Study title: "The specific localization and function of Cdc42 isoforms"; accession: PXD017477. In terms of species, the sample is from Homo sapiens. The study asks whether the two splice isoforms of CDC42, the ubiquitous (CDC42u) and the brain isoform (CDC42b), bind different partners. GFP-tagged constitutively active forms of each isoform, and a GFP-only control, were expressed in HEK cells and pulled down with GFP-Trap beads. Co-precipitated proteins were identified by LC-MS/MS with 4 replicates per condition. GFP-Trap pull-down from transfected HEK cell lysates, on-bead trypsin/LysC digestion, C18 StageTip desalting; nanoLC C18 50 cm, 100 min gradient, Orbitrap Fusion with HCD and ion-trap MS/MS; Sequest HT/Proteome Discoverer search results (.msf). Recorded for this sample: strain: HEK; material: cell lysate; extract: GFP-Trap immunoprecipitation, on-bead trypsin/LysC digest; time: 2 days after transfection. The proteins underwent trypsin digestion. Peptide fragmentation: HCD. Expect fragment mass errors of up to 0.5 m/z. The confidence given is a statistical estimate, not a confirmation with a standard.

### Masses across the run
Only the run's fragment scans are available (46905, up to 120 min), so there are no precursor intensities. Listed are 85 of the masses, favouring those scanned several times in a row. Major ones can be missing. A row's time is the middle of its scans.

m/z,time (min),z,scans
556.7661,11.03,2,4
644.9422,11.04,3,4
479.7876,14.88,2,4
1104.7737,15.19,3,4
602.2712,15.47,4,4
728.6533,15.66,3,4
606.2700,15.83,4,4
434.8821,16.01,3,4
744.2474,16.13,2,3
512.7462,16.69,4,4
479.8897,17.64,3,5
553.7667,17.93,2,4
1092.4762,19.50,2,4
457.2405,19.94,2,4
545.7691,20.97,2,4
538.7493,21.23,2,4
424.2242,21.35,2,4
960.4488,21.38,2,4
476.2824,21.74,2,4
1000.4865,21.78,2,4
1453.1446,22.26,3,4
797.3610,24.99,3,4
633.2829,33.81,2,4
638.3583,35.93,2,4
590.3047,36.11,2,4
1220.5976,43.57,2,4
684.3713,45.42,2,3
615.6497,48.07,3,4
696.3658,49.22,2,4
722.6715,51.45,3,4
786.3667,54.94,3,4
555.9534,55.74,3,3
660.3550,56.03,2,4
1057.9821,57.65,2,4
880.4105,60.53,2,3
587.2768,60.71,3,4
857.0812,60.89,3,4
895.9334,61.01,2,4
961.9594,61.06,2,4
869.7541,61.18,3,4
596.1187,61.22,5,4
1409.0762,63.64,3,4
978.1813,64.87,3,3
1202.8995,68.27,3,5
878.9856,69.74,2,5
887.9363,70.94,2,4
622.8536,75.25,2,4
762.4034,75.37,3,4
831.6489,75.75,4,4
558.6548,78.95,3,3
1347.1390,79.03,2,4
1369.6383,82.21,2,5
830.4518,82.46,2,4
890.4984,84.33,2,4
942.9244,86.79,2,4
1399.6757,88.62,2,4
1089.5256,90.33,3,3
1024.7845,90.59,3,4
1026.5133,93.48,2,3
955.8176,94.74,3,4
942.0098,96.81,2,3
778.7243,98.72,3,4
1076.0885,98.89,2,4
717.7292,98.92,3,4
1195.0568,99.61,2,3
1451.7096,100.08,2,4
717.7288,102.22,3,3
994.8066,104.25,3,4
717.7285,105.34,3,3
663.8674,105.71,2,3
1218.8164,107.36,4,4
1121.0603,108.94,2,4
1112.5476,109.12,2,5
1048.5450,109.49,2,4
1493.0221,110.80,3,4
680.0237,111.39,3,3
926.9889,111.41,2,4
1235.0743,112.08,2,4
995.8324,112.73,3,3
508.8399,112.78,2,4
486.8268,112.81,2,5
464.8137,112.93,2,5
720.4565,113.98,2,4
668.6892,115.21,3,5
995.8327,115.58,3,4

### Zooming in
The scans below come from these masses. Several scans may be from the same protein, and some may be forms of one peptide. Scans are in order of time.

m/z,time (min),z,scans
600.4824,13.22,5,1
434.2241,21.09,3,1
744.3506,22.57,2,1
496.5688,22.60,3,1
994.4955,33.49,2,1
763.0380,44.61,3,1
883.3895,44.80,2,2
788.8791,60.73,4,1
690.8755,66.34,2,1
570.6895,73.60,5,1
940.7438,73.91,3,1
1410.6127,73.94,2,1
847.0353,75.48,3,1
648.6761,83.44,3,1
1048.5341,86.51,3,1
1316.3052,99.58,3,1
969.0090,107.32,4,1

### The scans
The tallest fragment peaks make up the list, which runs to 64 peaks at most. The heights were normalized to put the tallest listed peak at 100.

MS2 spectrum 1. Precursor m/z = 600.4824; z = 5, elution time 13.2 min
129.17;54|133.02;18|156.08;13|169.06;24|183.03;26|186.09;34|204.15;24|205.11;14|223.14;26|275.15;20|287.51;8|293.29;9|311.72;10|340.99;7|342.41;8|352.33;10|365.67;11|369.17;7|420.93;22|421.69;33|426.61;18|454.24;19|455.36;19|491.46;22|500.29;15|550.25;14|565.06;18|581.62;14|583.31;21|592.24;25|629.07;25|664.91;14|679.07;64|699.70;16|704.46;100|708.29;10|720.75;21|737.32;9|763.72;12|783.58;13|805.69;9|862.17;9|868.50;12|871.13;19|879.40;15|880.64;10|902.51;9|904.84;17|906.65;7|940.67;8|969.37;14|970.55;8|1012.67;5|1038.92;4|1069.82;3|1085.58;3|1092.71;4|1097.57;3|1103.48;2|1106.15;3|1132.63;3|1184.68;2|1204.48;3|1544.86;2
Peptide call: no confident match

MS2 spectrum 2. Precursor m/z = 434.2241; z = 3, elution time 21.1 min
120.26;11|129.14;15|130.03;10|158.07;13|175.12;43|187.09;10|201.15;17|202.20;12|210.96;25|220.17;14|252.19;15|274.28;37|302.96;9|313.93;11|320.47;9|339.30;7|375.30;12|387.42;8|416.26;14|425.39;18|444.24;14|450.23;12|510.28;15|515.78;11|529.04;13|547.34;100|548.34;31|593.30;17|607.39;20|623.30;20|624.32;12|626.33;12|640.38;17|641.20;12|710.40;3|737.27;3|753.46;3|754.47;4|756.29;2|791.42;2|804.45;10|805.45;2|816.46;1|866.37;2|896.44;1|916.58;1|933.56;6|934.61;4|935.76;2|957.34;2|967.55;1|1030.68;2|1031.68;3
Peptide call: NHNGSMLPFKR
Match confidence: confident
Protein: 1-acyl-sn-glycerol-3-phosphate acyltransferase alpha (AGPAT1, Q99943)
Fragment assignments:
* 175.12 = y1 +R
* 450.23 = y3 +FK
* 547.34 = y4 +P
* 274.28 = y4 2+
* 791.42 = y6 +ML
* 252.19 = b2 +NH
* 510.28 = b5 +NGS
* 754.47 = b7 +ML
* 158.07 = y1-NH3
* 387.42 = y6-H2O 2+
* 1031.68 = y9-H2O
* 623.30 = b6-H2O
* 737.27 = b7-NH3
* 120.26 = Imm-F
* 548.34 = y4 M+1

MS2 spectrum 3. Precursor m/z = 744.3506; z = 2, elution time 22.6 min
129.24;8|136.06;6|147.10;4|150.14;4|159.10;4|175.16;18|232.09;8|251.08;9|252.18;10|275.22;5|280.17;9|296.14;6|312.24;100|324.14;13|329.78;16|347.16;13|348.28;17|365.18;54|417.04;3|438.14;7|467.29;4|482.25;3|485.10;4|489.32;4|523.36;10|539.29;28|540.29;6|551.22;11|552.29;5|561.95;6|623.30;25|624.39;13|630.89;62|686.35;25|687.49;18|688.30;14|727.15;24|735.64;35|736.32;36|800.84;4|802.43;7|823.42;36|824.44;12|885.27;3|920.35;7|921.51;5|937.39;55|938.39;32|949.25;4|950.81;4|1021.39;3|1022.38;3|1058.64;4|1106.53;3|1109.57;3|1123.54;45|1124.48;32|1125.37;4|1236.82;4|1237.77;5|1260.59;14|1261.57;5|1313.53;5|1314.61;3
Peptide call: LNHWNHFGSGYR
Match confidence: confident
Protein: Ketosamine-3-kinase (FN3KRP, Q9HA64)
Fragment assignments:
* 175.16 = y1 +R
* 482.25 = y4 +SGY
* 539.29 = y5 +G
* 686.35 = y6 +F
* 823.42 = y7 +H
* 937.39 = y8 +N
* 1123.54 = y9 +W
* 1260.59 = y10 +H
* 630.89 = y10 2+
* 365.18 = b3 +LNH
* 551.22 = b4 +W
* 802.43 = b6 +NH
* 1313.53 = b11
* 920.35 = y8-NH3
* 1106.53 = y9-NH3
* 347.16 = b3-H2O
* 348.28 = b3-NH3
* 523.36 = a4
* 735.64 = p-H2O 2+
* 736.32 = p-NH3 2+
* 136.06 = Imm-Y
* 159.10 = Imm-W
* 540.29 = y5 M+1
* 552.29 = b4 M+1
* 824.44 = y7 M+1
* 938.39 = y8 M+1
* 1124.48 = y9 M+1
* 1261.57 = y10 M+1
* 1314.61 = b11 M+1

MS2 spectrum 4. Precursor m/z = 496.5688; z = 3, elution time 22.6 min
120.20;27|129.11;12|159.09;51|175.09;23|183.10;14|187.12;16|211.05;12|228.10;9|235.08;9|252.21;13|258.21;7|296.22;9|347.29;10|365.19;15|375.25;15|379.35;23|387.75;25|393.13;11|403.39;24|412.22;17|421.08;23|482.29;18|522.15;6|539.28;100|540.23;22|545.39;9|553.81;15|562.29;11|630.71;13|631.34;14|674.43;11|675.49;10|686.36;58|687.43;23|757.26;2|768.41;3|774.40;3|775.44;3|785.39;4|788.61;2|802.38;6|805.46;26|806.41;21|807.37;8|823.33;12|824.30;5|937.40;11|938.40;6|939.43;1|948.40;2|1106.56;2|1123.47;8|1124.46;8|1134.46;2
The same neutral mass as scan 3, at another charge and at about the same time. The peaks in common include scan 3's y1, y4, y5, y6, y7, y8, y9 and y10 2+.
Peptide call: LNHWNHFGSGYR
Match confidence: confident
Protein: Ketosamine-3-kinase (FN3KRP, Q9HA64)
Fragment assignments:
* 175.09 = y1 +R
* 482.29 = y4 +SGY
* 539.28 = y5 +G
* 686.36 = y6 +F
* 823.33 = y7 +H
* 412.22 = y7 2+
* 937.40 = y8 +N
* 1123.47 = y9 +W
* 562.29 = y9 2+
* 375.25 = y9 3+
* 630.71 = y10 2+ +H
* 421.08 = y10 3+
* 228.10 = b2 +LN
* 365.19 = b3 +H
* 183.10 = b3 2+
* 802.38 = b6 +WNH
* 403.39 = y7-H2O 2+
* 211.05 = b2-NH3
* 347.29 = b3-H2O
* 785.39 = b6-NH3
* 774.40 = a6
* 120.20 = Imm-F
* 159.09 = Imm-W
* 540.23 = y5 M+1
* 687.43 = y6 M+1
* 824.30 = y7 M+1
* 938.40 = y8 M+1

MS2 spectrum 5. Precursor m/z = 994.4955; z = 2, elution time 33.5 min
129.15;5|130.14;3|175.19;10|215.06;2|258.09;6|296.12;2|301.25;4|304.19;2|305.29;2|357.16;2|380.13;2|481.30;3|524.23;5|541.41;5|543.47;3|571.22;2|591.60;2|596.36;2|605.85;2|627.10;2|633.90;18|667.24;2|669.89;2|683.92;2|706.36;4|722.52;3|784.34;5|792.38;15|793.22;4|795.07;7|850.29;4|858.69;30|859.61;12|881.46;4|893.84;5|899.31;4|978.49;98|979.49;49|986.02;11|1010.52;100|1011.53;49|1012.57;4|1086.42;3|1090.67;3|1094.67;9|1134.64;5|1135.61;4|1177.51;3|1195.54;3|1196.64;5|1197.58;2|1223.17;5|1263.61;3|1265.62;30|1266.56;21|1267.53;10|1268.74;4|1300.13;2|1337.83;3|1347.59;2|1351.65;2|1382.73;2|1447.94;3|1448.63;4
Peptide call: (ac)-AAPPARADADPSPTSPPTAR
Match confidence: fairly confident
Protein: Uridine-cytidine kinase-like 1 (UCKL1, Q9NWZ5)
Fragment assignments:
* 175.19 = y1 +R
* 541.41 = y5
* 1010.52 = y10
* 1196.64 = y12 +AD
* 1382.73 = y14 +AD
* 792.38 = b8
* 978.49 = b10 +AD
* 524.23 = y5-NH3
* 1134.64 = a12
* 793.22 = b8 M+1
* 979.49 = b10 M+1
* 1011.53 = y10 M+1
* 1197.58 = y12 M+1

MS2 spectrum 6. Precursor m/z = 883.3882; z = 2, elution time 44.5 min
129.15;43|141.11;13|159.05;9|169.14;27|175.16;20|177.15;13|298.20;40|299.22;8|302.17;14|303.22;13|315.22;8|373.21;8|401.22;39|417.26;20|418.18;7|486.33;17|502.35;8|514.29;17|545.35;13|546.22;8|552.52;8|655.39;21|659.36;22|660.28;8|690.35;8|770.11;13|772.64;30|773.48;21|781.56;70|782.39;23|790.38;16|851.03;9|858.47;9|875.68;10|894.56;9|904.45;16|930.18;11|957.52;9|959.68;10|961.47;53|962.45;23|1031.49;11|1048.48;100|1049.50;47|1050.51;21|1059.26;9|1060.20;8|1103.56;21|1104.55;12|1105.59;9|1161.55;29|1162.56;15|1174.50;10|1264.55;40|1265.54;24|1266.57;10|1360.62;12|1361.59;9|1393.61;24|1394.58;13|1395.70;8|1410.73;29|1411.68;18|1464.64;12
Peptide call: GFPAECISGNMNQNQR
Match confidence: fairly confident
Protein: Probable ATP-dependent RNA helicase DDX20 (DDX20, Q9UHI6)
Fragment assignments:
* 175.16 = y1 +R
* 303.22 = y2 +Q
* 417.26 = y3 +N
* 545.35 = y4 +Q
* 659.36 = y5 +N
* 790.38 = y6 +M
* 904.45 = y7 +N
* 961.47 = y8 +G
* 1048.48 = y9 +S
* 1161.55 = y10 +I
* 1264.55 = y11 +C
* 1393.61 = y12 +E
* 1464.64 = y13 +A
* 781.56 = y14 2+ +P
* 302.17 = b3 +GFP
* 373.21 = b4 +A
* 502.35 = b5 +E
* 1031.49 = y9-NH3
* 177.15 = a2
* 690.35 = a7
* 418.18 = y3 M+1
* 660.28 = y5 M+1
* 962.45 = y8 M+1
* 1049.50 = y9 M+1
* 1162.56 = y10 M+1
* 1265.54 = y11 M+1
* 1394.58 = y12 M+1

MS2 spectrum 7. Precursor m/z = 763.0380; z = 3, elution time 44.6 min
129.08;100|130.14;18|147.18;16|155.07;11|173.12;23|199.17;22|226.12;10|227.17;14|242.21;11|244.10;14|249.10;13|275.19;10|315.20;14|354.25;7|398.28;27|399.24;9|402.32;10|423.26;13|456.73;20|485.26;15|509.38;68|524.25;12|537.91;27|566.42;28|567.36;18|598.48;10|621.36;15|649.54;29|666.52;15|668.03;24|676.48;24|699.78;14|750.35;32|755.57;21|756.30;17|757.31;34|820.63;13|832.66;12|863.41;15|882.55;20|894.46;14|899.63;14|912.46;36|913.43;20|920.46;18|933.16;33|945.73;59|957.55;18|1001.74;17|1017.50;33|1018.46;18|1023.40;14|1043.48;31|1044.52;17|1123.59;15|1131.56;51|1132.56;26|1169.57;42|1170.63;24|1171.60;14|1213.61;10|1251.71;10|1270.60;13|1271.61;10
Peptide call: TAIHTAAMDMLGGPGIESQCRK
Match confidence: fairly confident
Protein: Hydroxysteroid dehydrogenase-like protein 2 (HSDL2, Q6YN16)
Fragment assignments:
* 147.18 = y1 +K
* 621.36 = y5
* 750.35 = y6 +E
* 863.41 = y7 +I
* 920.46 = y8 +G
* 1017.50 = y9 +P
* 509.38 = y9 2+
* 537.91 = y10 2+ +G
* 1131.56 = y11 +G
* 566.42 = y11 2+
* 882.55 = y17 2+
* 933.16 = y18 2+ +T
* 1001.74 = y19 2+ +H
* 668.03 = y19 3+
* 173.12 = b2 +TA
* 423.26 = b4 +IH
* 524.25 = b5 +T
* 912.46 = b9
* 456.73 = b9 2+
* 1043.48 = b10 +M
* 1213.61 = b12 +LG
* 1270.60 = b13 +G
* 129.08 = y1-H2O
* 155.07 = b2-H2O
* 894.46 = b9-H2O
* 598.48 = b12-H2O 2+
* 757.31 = p-H2O 3+
* 913.43 = b9 M+1
* 1018.46 = y9 M+1
* 1044.52 = b10 M+1
* 1132.56 = y11 M+1
* 1271.61 = b13 M+1

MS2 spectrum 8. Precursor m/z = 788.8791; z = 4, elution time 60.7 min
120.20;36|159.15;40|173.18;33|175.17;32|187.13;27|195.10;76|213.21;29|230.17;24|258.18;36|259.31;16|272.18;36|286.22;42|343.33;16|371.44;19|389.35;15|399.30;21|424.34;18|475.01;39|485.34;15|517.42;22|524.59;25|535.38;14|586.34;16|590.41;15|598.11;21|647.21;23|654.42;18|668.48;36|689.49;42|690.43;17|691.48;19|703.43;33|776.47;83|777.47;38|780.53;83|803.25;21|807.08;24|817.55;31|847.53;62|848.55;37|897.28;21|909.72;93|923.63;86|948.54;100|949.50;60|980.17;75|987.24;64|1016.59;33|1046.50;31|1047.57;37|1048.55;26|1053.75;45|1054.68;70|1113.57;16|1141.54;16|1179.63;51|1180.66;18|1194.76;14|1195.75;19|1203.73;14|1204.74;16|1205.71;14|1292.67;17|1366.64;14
Peptide call: GHGDSVDQLCWHPSNPDLFVTASGDKTIR
Match confidence: fairly confident
Protein: THO complex subunit 3 (THOC3, Q96J01)
Fragment assignments:
* 175.17 = y1 +R
* 389.35 = y3 +TI
* 517.42 = y4 +K
* 689.49 = y6 +GD
* 776.47 = y7 +S
* 847.53 = y8 +A
* 424.34 = y8 2+
* 948.54 = y9 +T
* 475.01 = y9 2+
* 1047.57 = y10 +V
* 524.59 = y10 2+
* 1194.76 = y11 +F
* 598.11 = y11 2+
* 654.42 = y12 2+ +L
* 909.72 = y17 2+
* 987.24 = y27 3+
* 195.10 = b2 +GH
* 668.48 = b12 2+
* 923.63 = b17 2+
* 980.17 = b18 2+ +L
* 1053.75 = b19 2+ +F
* 1113.57 = y20-H2O 2+
* 817.55 = b15 2+ or y15 2+
* 120.20 = Imm-F
* 159.15 = Imm-W
* 690.43 = y6 M+1
* 777.47 = y7 M+1
* 848.55 = y8 M+1
* 949.50 = y9 M+1
* 1048.55 = y10 M+1

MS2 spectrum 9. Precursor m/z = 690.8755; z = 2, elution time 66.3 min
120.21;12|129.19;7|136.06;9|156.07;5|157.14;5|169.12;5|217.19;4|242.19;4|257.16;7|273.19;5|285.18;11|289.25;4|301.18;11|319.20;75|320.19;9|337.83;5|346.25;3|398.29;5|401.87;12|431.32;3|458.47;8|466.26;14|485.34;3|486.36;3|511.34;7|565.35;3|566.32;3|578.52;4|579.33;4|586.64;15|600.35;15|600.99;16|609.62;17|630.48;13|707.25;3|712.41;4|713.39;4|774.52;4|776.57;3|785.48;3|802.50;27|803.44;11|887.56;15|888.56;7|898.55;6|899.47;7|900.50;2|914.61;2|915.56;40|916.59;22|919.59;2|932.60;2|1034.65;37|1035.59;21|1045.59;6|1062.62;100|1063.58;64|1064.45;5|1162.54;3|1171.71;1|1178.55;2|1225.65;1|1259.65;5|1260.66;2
Peptide call: RLQLYQLFHY
Match confidence: confident
Protein: Ketosamine-3-kinase (FN3KRP, Q9HA64)
Fragment assignments:
* 319.20 = y2 +HY
* 466.26 = y3 +F
* 579.33 = y4 +L
* 707.25 = y5 +Q
* 398.29 = b3 +RLQ
* 511.34 = b4 +L
* 802.50 = b6 +YQ
* 401.87 = b6 2+
* 915.56 = b7 +L
* 458.47 = b7 2+
* 1062.62 = b8 +F
* 600.35 = b9 2+ +H
* 301.18 = y2-H2O
* 785.48 = b6-NH3
* 898.55 = b7-NH3
* 1045.59 = b8-NH3
* 129.19 = a1
* 242.19 = a2
* 774.52 = a6
* 887.56 = a7
* 1034.65 = a8
* 1171.71 = a9
* 120.21 = Imm-F
* 136.06 = Imm-Y
* 803.44 = b6 M+1
* 916.59 = b7 M+1
* 1063.58 = b8 M+1

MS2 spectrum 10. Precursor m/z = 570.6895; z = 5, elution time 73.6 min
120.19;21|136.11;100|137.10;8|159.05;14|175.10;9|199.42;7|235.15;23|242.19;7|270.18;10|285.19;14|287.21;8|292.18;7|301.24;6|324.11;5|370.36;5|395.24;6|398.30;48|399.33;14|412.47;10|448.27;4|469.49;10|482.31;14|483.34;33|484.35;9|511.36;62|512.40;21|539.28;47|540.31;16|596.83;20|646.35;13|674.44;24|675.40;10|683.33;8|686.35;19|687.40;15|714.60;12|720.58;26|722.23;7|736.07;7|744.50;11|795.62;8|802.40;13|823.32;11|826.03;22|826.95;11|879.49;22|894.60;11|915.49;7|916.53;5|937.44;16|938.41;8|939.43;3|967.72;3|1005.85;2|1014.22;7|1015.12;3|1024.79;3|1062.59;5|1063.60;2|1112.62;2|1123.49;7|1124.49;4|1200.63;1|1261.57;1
Against scan 3, the neutral mass is about 1361.72 Da heavier. Recurring here: that scan's y1, y4, y5, y6, y7, y8 and y9.
Peptide call: RLQLYQLFHYLNHWNHFGSGYR
Match confidence: confident
Protein: Ketosamine-3-kinase (FN3KRP, Q9HA64)
Fragment assignments:
* 175.10 = y1 +R
* 395.24 = y3 +GY
* 482.31 = y4 +S
* 539.28 = y5 +G
* 686.35 = y6 +F
* 823.32 = y7 +H
* 412.47 = y7 2+
* 937.44 = y8 +N
* 469.49 = y8 2+
* 1123.49 = y9 +W
* 744.50 = y12 2+ +LNH
* 826.03 = y13 2+ +Y
* 894.60 = y14 2+ +H
* 596.83 = y14 3+
* 1024.79 = y16 2+ +LF
* 683.33 = y16 3+
* 270.18 = b2 +RL
* 398.30 = b3 +Q
* 511.36 = b4 +L
* 674.44 = b5 +Y
* 802.40 = b6 +Q
* 915.49 = b7 +L
* 1062.59 = b8 +F
* 795.62 = b12 2+
* 1014.22 = b15 2+ +HWN
* 242.19 = a2
* 370.36 = a3
* 483.34 = a4
* 120.19 = Imm-F
* 136.11 = Imm-Y
* 159.05 = Imm-W
* 399.33 = b3 M+1
* 512.40 = b4 M+1
* 540.31 = y5 M+1
* 675.40 = b5 M+1
* 916.53 = b7 M+1
* 938.41 = y8 M+1
* 1063.60 = b8 M+1
* 1124.49 = y9 M+1

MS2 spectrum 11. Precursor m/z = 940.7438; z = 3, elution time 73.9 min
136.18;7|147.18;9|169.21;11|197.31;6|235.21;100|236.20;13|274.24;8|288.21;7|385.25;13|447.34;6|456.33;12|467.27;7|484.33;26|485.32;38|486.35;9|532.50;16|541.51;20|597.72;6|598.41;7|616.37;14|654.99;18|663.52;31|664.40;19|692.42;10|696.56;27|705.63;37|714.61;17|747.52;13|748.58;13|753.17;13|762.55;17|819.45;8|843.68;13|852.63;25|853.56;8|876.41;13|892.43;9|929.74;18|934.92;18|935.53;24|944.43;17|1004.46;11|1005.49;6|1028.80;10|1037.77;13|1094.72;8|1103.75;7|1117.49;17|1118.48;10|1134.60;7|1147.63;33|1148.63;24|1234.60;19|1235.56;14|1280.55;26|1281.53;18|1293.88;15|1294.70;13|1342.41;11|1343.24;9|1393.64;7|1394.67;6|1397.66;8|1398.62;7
Peptide call: HPSWMAAYHMNTIYLQEMMHSNQ
Match confidence: confident
Protein: Probable ATP-dependent RNA helicase DDX20 (DDX20, Q9UHI6)
Fragment assignments:
* 147.18 = y1 +Q
* 485.32 = y4 +HSN
* 616.37 = y5 +M
* 876.41 = y7 +EM
* 1004.46 = y8 +Q
* 1117.49 = y9 +L
* 1280.55 = y10 +Y
* 1393.64 = y11 +I
* 1293.88 = y21 2+
* 1342.41 = y22 2+ +P
* 235.21 = b2 +HP
* 944.43 = b8
* 541.51 = b9 2+ +H
* 663.52 = b11 2+ +MN
* 714.61 = b12 2+ +T
* 852.63 = b14 2+ +IY
* 1037.77 = b17 2+ +LQE
* 467.27 = y4-H2O
* 654.99 = b11-H2O 2+
* 692.42 = b6-H2O or b17 3+
* 934.92 = p-H2O 3+
* 136.18 = Imm-Y
* 486.35 = y4 M+1
* 1005.49 = y8 M+1
* 1118.48 = y9 M+1
* 1281.53 = y10 M+1
* 1394.67 = y11 M+1

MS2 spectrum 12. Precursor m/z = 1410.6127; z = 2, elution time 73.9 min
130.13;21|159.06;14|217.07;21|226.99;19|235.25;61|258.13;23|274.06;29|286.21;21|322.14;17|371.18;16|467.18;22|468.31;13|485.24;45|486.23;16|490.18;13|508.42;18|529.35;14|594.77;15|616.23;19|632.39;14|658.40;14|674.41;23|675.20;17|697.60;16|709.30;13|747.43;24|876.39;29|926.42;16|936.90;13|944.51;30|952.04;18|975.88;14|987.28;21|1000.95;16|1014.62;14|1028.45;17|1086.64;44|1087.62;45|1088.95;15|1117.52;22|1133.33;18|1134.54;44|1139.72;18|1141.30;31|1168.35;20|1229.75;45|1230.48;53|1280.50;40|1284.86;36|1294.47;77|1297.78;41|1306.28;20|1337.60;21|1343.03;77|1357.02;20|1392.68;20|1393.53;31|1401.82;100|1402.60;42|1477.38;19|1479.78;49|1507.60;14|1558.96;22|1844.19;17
The same neutral mass as scan 11, in a different charge state and at about the same time. The peaks in common include that scan's b2, b8, y4, y5, y7, y9, y10 and y11.
Peptide call: HPSWMAAYHMNTIYLQEMMHSNQ
Match confidence: confident
Protein: Probable ATP-dependent RNA helicase DDX20 (DDX20, Q9UHI6)
Fragment assignments:
* 485.24 = y4
* 616.23 = y5 +M
* 747.43 = y6 +M
* 876.39 = y7 +E
* 1117.52 = y9 +LQ
* 1280.50 = y10 +Y
* 1393.53 = y11 +I
* 697.60 = y11 2+
* 235.25 = b2 +HP
* 322.14 = b3 +S
* 508.42 = b4 +W
* 944.51 = b8
* 1337.60 = b22 2+
* 130.13 = y1-NH3
* 467.18 = y4-H2O
* 987.28 = y8-NH3
* 217.07 = b2-H2O
* 490.18 = b4-H2O
* 926.42 = b8-H2O
* 1401.82 = p-H2O 2+
* 159.06 = Imm-W
* 486.23 = y4 M+1

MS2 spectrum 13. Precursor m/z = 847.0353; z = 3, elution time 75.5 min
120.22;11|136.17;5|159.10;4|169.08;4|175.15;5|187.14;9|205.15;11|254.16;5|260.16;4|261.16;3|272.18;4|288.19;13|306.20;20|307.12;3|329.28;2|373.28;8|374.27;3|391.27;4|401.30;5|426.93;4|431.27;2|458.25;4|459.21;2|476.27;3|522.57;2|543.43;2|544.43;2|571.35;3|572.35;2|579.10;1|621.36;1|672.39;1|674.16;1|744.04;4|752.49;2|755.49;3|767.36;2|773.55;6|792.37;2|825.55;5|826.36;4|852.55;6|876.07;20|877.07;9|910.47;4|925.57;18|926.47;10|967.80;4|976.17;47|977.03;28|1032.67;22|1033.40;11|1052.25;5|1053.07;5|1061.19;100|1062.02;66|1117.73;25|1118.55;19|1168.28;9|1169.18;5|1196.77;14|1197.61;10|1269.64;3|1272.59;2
Peptide call: FGTLGLTVTYCCRGE[-18.0106]EENM[+15.9949]MMR
Match confidence: doubtful
Other contenders: FGTLGLTVT[-18.0106]YCCRGEEENMMM[+15.9949]R - doubtful; FGTLGLTVTYCCRGEEE[-18.0106]NM[+15.9949]MMR - doubtful
Protein: Probable ATP-dependent RNA helicase DDX20 (DDX20, Q9UHI6), if the peptide is right
Fragment assignments for the first candidate:
* 175.15 = y1 +R
* 744.04 = y12 2+
* 825.55 = y13 2+ +Y
* 876.07 = y14 2+ +T
* 925.57 = y15 2+ +V
* 976.17 = y16 2+ +T
* 1032.67 = y17 2+ +L
* 1061.19 = y18 2+ +G
* 1168.28 = y20 2+ +TL
* 1196.77 = y21 2+ +G
* 205.15 = b2 +FG
* 476.27 = b5 +TLG
* 187.14 = b2-H2O
* 401.30 = b4-H2O
* 458.25 = b5-H2O
* 571.35 = b6-H2O
* 391.27 = a4
* 288.19 = b3-H2O or y2-H2O
* 306.20 = y2 or b3
* 1117.73 = y19 2+ or b20 2+
* 120.22 = Imm-F
* 136.17 = Imm-Y

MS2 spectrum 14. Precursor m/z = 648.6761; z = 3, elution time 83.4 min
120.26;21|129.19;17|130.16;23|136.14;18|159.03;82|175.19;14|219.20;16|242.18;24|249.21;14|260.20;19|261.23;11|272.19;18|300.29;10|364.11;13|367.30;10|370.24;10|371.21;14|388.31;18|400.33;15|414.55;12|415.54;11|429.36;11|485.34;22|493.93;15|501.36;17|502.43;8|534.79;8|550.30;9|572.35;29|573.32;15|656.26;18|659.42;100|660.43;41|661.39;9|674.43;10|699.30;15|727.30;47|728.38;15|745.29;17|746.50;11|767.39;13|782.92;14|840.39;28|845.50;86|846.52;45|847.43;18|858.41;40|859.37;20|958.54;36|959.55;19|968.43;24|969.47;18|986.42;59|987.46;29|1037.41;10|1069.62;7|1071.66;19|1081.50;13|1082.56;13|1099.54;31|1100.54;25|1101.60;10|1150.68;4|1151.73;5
Peptide call: ESGDREALQLWSALQLK
Match confidence: confident
Protein: Ketosamine-3-kinase (FN3KRP, Q9HA64)
Fragment assignments:
* 260.20 = y2 +LK
* 388.31 = y3 +Q
* 501.36 = y4 +L
* 572.35 = y5 +A
* 659.42 = y6 +S
* 845.50 = y7 +W
* 958.54 = y8 +L
* 745.29 = b7
* 858.41 = b8 +L
* 986.42 = b9 +Q
* 493.93 = b9 2+
* 1099.54 = b10 +L
* 550.30 = b10 2+
* 242.18 = y2-H2O
* 370.24 = y3-H2O
* 1069.62 = y9-NH3
* 534.79 = y9-H2O 2+
* 656.26 = b6-H2O
* 727.30 = b7-H2O
* 840.39 = b8-H2O
* 968.43 = b9-H2O
* 1081.50 = b10-H2O
* 371.21 = y3-NH3 or b4-H2O
* 159.03 = Imm-W
* 502.43 = y4 M+1
* 573.32 = y5 M+1
* 660.43 = y6 M+1
* 728.38 = b7-H2O M+1
* 846.52 = y7 M+1
* 859.37 = b8 M+1
* 959.55 = y8 M+1
* 969.47 = b9-H2O M+1
* 987.46 = b9 M+1
* 1100.54 = b10 M+1

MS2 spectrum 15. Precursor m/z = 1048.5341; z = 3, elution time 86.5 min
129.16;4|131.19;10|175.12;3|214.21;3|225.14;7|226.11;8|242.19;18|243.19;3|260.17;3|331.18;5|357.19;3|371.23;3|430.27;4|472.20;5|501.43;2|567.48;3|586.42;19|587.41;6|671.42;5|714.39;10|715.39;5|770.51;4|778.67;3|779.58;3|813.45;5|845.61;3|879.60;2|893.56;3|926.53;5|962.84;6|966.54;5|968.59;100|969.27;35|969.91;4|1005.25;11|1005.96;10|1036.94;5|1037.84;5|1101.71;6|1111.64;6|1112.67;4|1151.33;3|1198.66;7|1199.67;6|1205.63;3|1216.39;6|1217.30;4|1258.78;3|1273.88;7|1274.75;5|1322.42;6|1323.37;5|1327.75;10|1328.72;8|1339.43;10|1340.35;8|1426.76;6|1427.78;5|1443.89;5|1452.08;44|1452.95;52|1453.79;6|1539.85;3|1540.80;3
Compared with scan 14, this peptide measures about 1199.57 Da heavier. Recurring here: that scan's y2, y4 and y7.
Peptide call: IQPQMDMVEKESGDREALQLWSALQLK
Match confidence: fairly confident
Protein: Ketosamine-3-kinase (FN3KRP, Q9HA64)
Fragment assignments:
* 260.17 = y2 +LK
* 501.43 = y4 +LQ
* 845.61 = y7 +WSA
* 778.67 = y13 2+
* 1216.39 = y21 2+
* 1273.88 = y22 2+ +D
* 1339.43 = y23 2+ +M
* 1452.08 = y25 2+ +PQ
* 968.59 = y25 3+
* 242.19 = b2 +IQ
* 1322.42 = b23 2+
* 129.16 = y1-H2O
* 371.23 = y3-NH3
* 225.14 = b2-NH3
* 214.21 = a2
* 1005.25 = y26-H2O 3+ or y26-NH3 3+

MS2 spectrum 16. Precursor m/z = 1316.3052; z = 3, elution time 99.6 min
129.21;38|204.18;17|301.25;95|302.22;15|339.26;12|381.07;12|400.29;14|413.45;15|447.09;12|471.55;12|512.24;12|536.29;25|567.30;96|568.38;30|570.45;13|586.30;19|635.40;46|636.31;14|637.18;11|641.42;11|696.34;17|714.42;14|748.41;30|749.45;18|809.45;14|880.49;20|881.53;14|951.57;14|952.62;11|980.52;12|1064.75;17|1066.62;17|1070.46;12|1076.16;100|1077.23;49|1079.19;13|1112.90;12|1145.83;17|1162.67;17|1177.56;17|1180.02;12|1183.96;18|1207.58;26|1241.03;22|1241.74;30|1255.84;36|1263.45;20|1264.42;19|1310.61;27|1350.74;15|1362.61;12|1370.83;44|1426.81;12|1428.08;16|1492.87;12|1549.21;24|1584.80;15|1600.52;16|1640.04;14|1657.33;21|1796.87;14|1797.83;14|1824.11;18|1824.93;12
Peptide call: GDILHVISQEDPNWWQAYREGDEDNQPLAGLVPGK
Match confidence: fairly confident
Protein: Protein PALS1 (PALS1, Q8N3R9)
Fragment assignments:
* 204.18 = y2 +GK
* 301.25 = y3 +P
* 400.29 = y4 +V
* 570.45 = y6 +GL
* 641.42 = y7 +A
* 1079.19 = y20 2+
* 1370.83 = y24 2+
* 1492.87 = y26 2+ +ED
* 1600.52 = y28 2+ +SQ
* 536.29 = b5
* 635.40 = b6 +V
* 748.41 = b7 +I
* 1207.58 = b11
* 1824.11 = b32 2+
* 129.21 = y1-H2O
* 1428.08 = y25 2+ or b24 2+
* 1310.61 = p-H2O 3+
* 636.31 = b6 M+1
* 749.45 = b7 M+1

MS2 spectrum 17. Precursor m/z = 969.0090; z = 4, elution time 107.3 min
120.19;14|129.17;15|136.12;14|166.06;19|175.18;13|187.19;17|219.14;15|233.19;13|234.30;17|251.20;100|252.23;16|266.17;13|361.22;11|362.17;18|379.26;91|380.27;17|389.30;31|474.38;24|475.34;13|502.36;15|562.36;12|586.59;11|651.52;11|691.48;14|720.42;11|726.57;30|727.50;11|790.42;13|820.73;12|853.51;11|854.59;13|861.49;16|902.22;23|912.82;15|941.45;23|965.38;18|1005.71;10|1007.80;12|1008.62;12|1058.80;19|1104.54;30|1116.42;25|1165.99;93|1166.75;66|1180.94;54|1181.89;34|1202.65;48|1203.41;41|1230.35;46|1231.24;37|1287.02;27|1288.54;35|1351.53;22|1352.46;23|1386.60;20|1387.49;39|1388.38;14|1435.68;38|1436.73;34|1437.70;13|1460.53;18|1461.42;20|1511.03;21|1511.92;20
Peptide call: IHQPYTLTFAELVEDYEHYIKEGLEKPVEIIR
Match confidence: fairly confident
Protein: Probable ATP-dependent RNA helicase DDX20 (DDX20, Q9UHI6)
Fragment assignments:
* 175.18 = y1 +R
* 726.57 = y6
* 854.59 = y7 +K
* 912.82 = y15 2+
* 1058.80 = y17 2+ +YE
* 1116.42 = y18 2+ +D
* 1180.94 = y19 2+ +E
* 1230.35 = y20 2+ +V
* 820.73 = y20 3+
* 1287.02 = y21 2+ +L
* 1351.53 = y22 2+ +E
* 1460.53 = y24 2+ +FA
* 1511.03 = y25 2+ +T
* 1007.80 = y25 3+
* 1165.99 = y29 3+
* 251.20 = b2 +IH
* 379.26 = b3 +Q
* 853.51 = b7
* 651.52 = b11 2+
* 233.19 = b2-H2O
* 361.22 = b3-H2O
* 120.19 = Imm-F
* 136.12 = Imm-Y
* 380.27 = b3 M+1
* 727.50 = y6 M+1

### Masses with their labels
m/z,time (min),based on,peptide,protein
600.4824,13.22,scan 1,unknown,-
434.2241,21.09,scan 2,NHNGSMLPFKR,AGPAT1
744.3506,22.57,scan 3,LNHWNHFGSGYR,FN3KRP
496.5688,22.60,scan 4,LNHWNHFGSGYR,FN3KRP
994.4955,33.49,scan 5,(ac)-AAPPARADADPSPTSPPTAR,UCKL1
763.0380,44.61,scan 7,TAIHTAAMDMLGGPGIESQCRK,HSDL2
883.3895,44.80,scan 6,GFPAECISGNMNQNQR,DDX20
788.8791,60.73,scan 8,GHGDSVDQLCWHPSNPDLFVTASGDKTIR,THOC3
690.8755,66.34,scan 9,RLQLYQLFHY,FN3KRP
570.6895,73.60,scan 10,RLQLYQLFHYLNHWNHFGSGYR,FN3KRP
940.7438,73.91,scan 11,HPSWMAAYHMNTIYLQEMMHSNQ,DDX20
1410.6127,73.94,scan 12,HPSWMAAYHMNTIYLQEMMHSNQ,DDX20
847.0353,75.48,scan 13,FGTLGLTVTYCCRGE[-18.0106]EENM[+15.9949]MMR (only a guess),"DDX20, if the peptide is right"
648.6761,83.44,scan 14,ESGDREALQLWSALQLK,FN3KRP
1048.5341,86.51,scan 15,IQPQMDMVEKESGDREALQLWSALQLK,FN3KRP
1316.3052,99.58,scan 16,GDILHVISQEDPNWWQAYREGDEDNQPLAGLVPGK,PALS1
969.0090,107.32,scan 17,IHQPYTLTFAELVEDYEHYIKEGLEKPVEIIR,DDX20

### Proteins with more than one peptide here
- Scans 3, 4, 9, 10, 14 and 15: 5 peptides of Ketosamine-3-kinase (FN3KRP, Q9HA64). These scans cover residues 173-199 and 276-297 of its 309 residues.
- Scans 6, 11, 12 and 17: 3 peptides of Probable ATP-dependent RNA helicase DDX20 (DDX20, Q9UHI6). These scans cover residues 333-348, 583-614 and 802-824 of its 824 residues. Scan 13 may belong here too.